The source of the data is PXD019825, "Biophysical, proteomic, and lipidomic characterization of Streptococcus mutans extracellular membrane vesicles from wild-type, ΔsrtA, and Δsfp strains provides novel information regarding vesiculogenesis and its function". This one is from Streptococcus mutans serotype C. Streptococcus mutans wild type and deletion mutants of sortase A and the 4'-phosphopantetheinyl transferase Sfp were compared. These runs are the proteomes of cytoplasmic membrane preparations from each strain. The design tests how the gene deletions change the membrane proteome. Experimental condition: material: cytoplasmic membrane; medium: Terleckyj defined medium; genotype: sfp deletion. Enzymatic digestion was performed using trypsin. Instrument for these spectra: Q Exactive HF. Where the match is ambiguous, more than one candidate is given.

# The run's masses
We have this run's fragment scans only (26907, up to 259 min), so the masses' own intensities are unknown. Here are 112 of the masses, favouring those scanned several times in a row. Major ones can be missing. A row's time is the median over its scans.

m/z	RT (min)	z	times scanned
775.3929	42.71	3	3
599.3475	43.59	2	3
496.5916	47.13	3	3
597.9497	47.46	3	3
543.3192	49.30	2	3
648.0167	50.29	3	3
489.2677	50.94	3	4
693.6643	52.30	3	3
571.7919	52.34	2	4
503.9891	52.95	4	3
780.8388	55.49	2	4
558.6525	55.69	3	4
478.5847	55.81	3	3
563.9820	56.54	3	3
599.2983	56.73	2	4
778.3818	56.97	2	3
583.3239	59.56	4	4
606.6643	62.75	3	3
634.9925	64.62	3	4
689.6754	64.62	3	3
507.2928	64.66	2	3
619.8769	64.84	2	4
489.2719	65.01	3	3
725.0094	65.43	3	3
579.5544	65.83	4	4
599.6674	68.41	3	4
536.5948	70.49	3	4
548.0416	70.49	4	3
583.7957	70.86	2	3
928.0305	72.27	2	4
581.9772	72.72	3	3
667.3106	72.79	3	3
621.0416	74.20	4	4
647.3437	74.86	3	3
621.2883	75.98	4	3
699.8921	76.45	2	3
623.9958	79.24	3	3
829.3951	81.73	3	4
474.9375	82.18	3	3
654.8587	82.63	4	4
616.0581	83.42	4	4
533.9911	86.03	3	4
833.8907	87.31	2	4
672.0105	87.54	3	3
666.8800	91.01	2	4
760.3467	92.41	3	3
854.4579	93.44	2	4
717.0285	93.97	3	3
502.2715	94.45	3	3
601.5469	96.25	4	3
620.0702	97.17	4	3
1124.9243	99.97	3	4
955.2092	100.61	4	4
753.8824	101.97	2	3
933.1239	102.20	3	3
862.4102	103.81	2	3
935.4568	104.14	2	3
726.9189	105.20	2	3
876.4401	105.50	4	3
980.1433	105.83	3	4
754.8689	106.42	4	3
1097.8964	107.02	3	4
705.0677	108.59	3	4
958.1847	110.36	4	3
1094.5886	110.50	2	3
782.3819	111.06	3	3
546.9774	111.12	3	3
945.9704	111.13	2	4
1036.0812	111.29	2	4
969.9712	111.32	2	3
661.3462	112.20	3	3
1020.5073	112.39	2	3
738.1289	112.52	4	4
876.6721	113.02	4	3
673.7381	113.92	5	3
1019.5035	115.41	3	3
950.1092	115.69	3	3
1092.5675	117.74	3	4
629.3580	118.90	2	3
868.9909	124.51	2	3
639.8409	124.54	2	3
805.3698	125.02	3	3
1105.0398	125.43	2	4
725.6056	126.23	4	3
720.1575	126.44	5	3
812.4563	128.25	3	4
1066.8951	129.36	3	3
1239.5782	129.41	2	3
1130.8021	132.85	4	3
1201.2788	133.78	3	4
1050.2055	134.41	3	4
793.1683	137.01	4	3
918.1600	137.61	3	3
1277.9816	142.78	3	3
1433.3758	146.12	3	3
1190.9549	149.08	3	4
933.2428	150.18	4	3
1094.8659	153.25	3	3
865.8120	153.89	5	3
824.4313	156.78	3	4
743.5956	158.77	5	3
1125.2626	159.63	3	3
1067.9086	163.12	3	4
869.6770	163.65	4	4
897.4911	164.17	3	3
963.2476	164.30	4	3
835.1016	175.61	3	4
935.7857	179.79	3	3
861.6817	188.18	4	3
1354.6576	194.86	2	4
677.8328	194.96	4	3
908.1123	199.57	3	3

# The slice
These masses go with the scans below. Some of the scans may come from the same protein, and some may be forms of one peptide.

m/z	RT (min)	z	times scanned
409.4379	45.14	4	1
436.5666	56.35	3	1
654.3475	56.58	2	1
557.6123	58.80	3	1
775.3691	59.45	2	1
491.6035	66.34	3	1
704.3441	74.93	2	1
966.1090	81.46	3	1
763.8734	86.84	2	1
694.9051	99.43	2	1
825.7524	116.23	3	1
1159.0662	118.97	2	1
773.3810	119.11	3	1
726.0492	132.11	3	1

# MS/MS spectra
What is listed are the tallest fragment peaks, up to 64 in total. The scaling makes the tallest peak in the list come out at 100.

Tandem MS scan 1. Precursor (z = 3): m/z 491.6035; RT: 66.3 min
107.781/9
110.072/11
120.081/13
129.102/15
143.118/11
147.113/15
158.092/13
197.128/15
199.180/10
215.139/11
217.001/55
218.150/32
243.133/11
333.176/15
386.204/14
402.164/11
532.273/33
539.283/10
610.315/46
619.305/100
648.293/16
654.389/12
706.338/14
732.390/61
Annotated peaks: y1 at 147.113; y2 at 218.150; y3 at 333.176; y5 at 532.273; y6 at 619.305; y7 at 732.390; b2 at 243.133; y1-H2O at 129.102; b5-H2O at 539.283; b6-H2O at 610.315; a2 at 215.139; LSNA internal at 386.204; SAQD internal at 402.164
Candidate: EILSNALISAQDAK, 99%
Source protein: a variant or close relative of 5'-nucleotidase (SMU_1213c, Q8CVC5)

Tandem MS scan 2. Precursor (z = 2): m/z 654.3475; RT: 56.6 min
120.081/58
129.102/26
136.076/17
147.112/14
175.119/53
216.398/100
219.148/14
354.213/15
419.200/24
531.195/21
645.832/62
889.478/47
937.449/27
Annotated peaks: y1 at 175.119; y8 at 889.478; b3 at 419.200; b8 at 937.449; y3-NH3 at 354.213; prec-NH3^2+ at 645.832; F immonium at 120.081
Candidate: RFDGSLFNPVR, 90%
Source protein: Type-2 restriction enzyme (SMU_506, Q8DVI2)

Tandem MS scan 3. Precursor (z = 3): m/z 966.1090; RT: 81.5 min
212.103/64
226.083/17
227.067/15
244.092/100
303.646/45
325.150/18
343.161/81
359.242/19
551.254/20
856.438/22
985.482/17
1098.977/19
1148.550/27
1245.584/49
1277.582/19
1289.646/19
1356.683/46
Annotated peaks: y3 at 359.242; y22^2+ at 1277.582; b2 at 244.092; b3 at 343.161; y22-CH4SO^2+ at 1245.584; b2-H2O at 226.083; b2-NH3 at 227.067; b3-H2O at 325.150; PN internal at 212.103
Candidate: QDVPNFGYYNAETGKYEGM[Oxidation]EIDIAR, 60%
Source protein: Transporter substrate-binding domain-containing protein (IGS65_001110, A0AAX1K2U7), if the peptide is right

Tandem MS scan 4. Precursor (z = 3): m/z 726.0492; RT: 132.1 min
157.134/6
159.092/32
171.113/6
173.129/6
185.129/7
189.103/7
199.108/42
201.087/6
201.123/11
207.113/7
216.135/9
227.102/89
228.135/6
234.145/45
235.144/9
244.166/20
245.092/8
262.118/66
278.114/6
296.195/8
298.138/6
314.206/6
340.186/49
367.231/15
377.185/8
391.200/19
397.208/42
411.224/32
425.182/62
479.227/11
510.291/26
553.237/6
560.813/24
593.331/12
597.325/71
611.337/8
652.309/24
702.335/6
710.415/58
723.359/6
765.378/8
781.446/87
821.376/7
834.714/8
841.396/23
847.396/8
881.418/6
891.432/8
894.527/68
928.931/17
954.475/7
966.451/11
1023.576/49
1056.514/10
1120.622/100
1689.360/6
Annotated peaks: y2 at 234.145; y3 at 397.208; y3^2+ at 199.108; y4 at 510.291; y5 at 597.325; y7 at 781.446; y8 at 894.527; y9 at 1023.576; y10 at 1120.622; y10^2+ at 560.813; b2 at 262.118; b3 at 425.182; b5 at 652.309; b9 at 1056.514; y2-H2O at 216.135; b2-NH3 at 245.092; b8-H2O at 891.432; LA-CO internal at 157.134; LG internal at 171.113; IS-CO internal at 173.129; LA internal at 185.129; IS internal at 201.123; PE internal at 227.102; VQ internal at 228.135; NY internal at 278.114; ISL-H2O internal at 296.195; ISL internal at 314.206; PEL internal at 340.186; NYV internal at 377.185; YVQ internal at 391.200; PELA internal at 411.224; PELAIS internal at 611.337
Candidate: FNYVQLGSFPELAISLYSK, 99%
Source protein: Transporter substrate-binding domain-containing protein (IGS65_001110, A0AAX1K2U7)

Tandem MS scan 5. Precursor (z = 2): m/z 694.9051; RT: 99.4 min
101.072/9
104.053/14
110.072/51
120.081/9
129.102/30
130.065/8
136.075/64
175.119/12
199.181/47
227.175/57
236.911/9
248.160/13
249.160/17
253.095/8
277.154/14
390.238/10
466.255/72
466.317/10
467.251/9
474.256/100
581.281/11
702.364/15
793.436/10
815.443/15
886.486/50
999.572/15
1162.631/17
Annotated peaks: y2 at 248.160; y4 at 474.256; y6 at 702.364; y7 at 815.443; y8 at 886.486; y9 at 999.572; y10 at 1162.631; b2 at 227.175; b3 at 390.238; y1-H2O at 129.102; a2 at 199.181; LY-CO internal at 249.160; LY internal at 277.154; Y immonium at 136.075
Candidate: ILYIAILDPETK, 99%
Source protein: 5'-nucleotidase (SMU_1213c, Q8CVC5)

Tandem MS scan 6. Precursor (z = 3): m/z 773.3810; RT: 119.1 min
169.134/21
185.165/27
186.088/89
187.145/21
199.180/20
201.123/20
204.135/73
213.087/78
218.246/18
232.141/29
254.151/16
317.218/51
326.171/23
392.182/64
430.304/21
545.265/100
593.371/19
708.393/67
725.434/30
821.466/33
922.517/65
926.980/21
Annotated peaks: y2 at 204.135; y3 at 317.218; y4 at 430.304; y5 at 593.371; y6 at 708.393; y8 at 922.517; b2 at 186.088; IS internal at 201.123; PD internal at 213.087; PDL internal at 326.171; DLY internal at 392.182
Candidate: ANISNYDEPDLYTLDYLIGK via the M+1 peak, 90%
Source protein: Type-2 restriction enzyme (SMU_506, Q8DVI2)

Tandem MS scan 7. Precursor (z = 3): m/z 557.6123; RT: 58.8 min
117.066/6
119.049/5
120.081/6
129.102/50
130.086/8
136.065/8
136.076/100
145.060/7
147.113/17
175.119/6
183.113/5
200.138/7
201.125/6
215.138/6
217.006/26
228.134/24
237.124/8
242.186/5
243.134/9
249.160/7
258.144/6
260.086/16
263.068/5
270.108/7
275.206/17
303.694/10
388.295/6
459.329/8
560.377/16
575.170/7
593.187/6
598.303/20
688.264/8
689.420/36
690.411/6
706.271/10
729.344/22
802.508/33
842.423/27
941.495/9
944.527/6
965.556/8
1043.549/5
Annotated peaks: y1 at 147.113; y2 at 275.206; y3 at 388.295; y4 at 459.329; y5 at 560.377; y6 at 689.420; y7 at 802.508; y8 at 965.556; b2 at 145.060; b3 at 260.086; b6 at 593.187; b7 at 706.271; y1-H2O at 129.102; y1-NH3 at 130.086; b6-H2O at 575.170; b7-H2O at 688.264; a2 at 117.066; EL-CO internal at 215.138; LK internal at 242.186; EL internal at 243.134; DM[Oxidation] internal at 263.068; Y immonium at 136.076
Candidate: SGDM[Oxidation]GELYLETALKK, 99%
Source protein: Type-2 restriction enzyme (SMU_506, Q8DVI2)

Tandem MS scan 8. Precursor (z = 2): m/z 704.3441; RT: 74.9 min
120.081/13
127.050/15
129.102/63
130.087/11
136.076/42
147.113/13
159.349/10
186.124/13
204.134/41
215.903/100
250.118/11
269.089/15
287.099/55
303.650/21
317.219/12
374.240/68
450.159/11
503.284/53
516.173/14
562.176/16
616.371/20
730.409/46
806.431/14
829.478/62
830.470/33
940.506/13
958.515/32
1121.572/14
Annotated peaks: -
Candidate: no peptide assigned

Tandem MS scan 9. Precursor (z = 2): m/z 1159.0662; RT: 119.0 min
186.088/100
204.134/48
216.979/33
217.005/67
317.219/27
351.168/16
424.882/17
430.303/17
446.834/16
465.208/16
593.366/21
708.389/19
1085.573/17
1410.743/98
Annotated peaks: y2 at 204.134; y3 at 317.219; y4 at 430.303; y5 at 593.366; y6 at 708.389; y9 at 1085.573; y12 at 1410.743; b2 at 186.088
Candidate: ANISNYDEPDLYTLDYLIGK, 90%
Source protein: Type-2 restriction enzyme (SMU_506, Q8DVI2)

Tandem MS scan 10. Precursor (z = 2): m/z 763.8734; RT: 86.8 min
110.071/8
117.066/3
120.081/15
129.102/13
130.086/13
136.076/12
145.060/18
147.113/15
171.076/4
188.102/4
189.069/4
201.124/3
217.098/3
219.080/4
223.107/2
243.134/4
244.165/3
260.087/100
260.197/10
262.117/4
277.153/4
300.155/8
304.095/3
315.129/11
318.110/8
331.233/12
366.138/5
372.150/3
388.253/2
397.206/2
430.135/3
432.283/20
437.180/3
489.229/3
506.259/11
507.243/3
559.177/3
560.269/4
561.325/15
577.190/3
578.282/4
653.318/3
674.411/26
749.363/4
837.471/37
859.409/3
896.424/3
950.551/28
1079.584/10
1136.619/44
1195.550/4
Relative to scan 7, the neutral mass is about 144.08 Da lighter. The peaks in common include that scan's b2, b3 and y1.
Annotated peaks: y1 at 147.113; y2 at 260.197; y3 at 331.233; y4 at 432.283; y5 at 561.325; y6 at 674.411; y7 at 837.471; y8 at 950.551; y9 at 1079.584; y10 at 1136.619; b2 at 145.060; b3 at 260.087; b6 at 577.190; y1-H2O at 129.102; y1-NH3 at 130.086; b5-H2O at 430.135; b6-H2O at 559.177; a2 at 117.066; MG internal at 189.069; EL internal at 243.134; LY internal at 277.153; GEL internal at 300.155; GDM internal at 304.095; MGE internal at 318.110; YLET internal at 507.243; Y immonium at 136.076
Candidate: SGDMGELYLETALK, 99%
Source protein: Type-2 restriction enzyme (SMU_506, Q8DVI2)

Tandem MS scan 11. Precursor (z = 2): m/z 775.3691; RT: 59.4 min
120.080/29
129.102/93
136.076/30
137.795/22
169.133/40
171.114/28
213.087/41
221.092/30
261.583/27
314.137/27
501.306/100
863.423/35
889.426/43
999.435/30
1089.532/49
Annotated peaks: y5 at 501.306; y8 at 889.426; y10 at 1089.532; b3 at 314.137; y1-H2O at 129.102; a2 at 171.114; PD internal at 213.087; F immonium at 120.080
Candidate: TPDFSINC[Carbamidomethyl]NPGLSK, 90%
Source protein: pullulanase (pulA, A0AAX1K2T8)

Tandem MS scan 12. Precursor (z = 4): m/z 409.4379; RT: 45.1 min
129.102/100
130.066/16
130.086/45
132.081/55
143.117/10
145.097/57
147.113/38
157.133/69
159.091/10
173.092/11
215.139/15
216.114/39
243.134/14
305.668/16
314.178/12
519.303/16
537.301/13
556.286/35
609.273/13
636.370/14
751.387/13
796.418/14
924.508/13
Annotated peaks: y1 at 147.113; y5 at 609.273; y1-H2O at 129.102; y1-NH3 at 130.086; a2 at 216.114; W immonium at 159.091
Candidate: GWDSDKSHLMEAMK, 60%
Source protein: Type-2 restriction enzyme (SMU_506, Q8DVI2), if the peptide is right

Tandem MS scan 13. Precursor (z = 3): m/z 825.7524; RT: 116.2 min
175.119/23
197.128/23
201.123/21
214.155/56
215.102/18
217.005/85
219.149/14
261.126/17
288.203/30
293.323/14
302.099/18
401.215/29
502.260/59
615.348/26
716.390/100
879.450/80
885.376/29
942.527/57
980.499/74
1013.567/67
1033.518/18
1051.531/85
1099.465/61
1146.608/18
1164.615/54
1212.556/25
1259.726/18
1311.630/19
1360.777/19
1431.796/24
Annotated peaks: y1 at 175.119; y3 at 401.215; y4 at 502.260; y5 at 615.348; y6 at 716.390; y7 at 879.450; y8 at 980.499; y9 at 1051.531; y10 at 1164.615; b8 at 885.376; b10 at 1099.465; b11 at 1212.556; b12 at 1311.630; y9-H2O at 1033.518; y10-H2O at 1146.608; VD internal at 215.102
Candidate: EPLMDNGQVDLVIATYTITPER, 99%
Source protein: Transporter substrate-binding domain-containing protein (IGS65_001110, A0AAX1K2U7)

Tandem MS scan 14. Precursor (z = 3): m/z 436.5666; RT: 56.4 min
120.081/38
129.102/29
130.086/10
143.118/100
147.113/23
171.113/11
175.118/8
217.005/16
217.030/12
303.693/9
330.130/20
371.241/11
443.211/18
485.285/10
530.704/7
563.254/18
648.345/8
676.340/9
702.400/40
Annotated peaks: y1 at 175.118; y3 at 371.241; y4 at 485.285; b5 at 563.254; b6 at 676.340; a6 at 648.345; F immonium at 120.081
Candidate: RFDGSLFNPVR, 99%
Source protein: Type-2 restriction enzyme (SMU_506, Q8DVI2)

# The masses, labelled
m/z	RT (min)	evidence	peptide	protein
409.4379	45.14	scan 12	GWDSDKSHLMEAMK (uncertain)	Type-2 restriction enzyme (Q8DVI2), if the peptide is right
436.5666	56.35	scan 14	RFDGSLFNPVR	Type-2 restriction enzyme (Q8DVI2)
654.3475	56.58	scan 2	RFDGSLFNPVR	Type-2 restriction enzyme (Q8DVI2)
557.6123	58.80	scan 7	SGDM[Oxidation]GELYLETALKK	Type-2 restriction enzyme (Q8DVI2)
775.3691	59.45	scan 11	TPDFSINC[Carbamidomethyl]NPGLSK	pulA
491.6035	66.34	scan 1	EILSNALISAQDAK	a variant or close relative of 5'-nucleotidase (Q8CVC5)
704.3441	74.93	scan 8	unknown	-
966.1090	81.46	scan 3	QDVPNFGYYNAETGKYEGM[Oxidation]EIDIAR (uncertain)	Transporter substrate-binding domain-containing protein (A0AAX1K2U7), if the peptide is right
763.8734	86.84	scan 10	SGDMGELYLETALK	Type-2 restriction enzyme (Q8DVI2)
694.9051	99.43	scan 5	ILYIAILDPETK	5'-nucleotidase (Q8CVC5)
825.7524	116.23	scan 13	EPLMDNGQVDLVIATYTITPER	Transporter substrate-binding domain-containing protein (A0AAX1K2U7)
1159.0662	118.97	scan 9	ANISNYDEPDLYTLDYLIGK	Type-2 restriction enzyme (Q8DVI2)
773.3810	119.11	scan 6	ANISNYDEPDLYTLDYLIGK via the M+1 peak	Type-2 restriction enzyme (Q8DVI2)
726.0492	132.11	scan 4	FNYVQLGSFPELAISLYSK	Transporter substrate-binding domain-containing protein (A0AAX1K2U7)

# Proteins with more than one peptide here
- Scans 1 and 5: 2 peptides of 5'-nucleotidase (SMU_1213c, Q8CVC5) or of its close relatives.
- Scans 2, 6, 7, 9, 10 and 14: 4 peptides of Type-2 restriction enzyme (SMU_506, Q8DVI2). These scans cover residues 50-69, 173-187 and 221-231 of its 312 residues. Scan 12 may belong here too.
- Scans 4 and 13: 2 peptides of Transporter substrate-binding domain-containing protein (IGS65_001110, A0AAX1K2U7). These scans cover residues 96-117 and 176-194 of its 270 residues. Scan 3 may belong here too.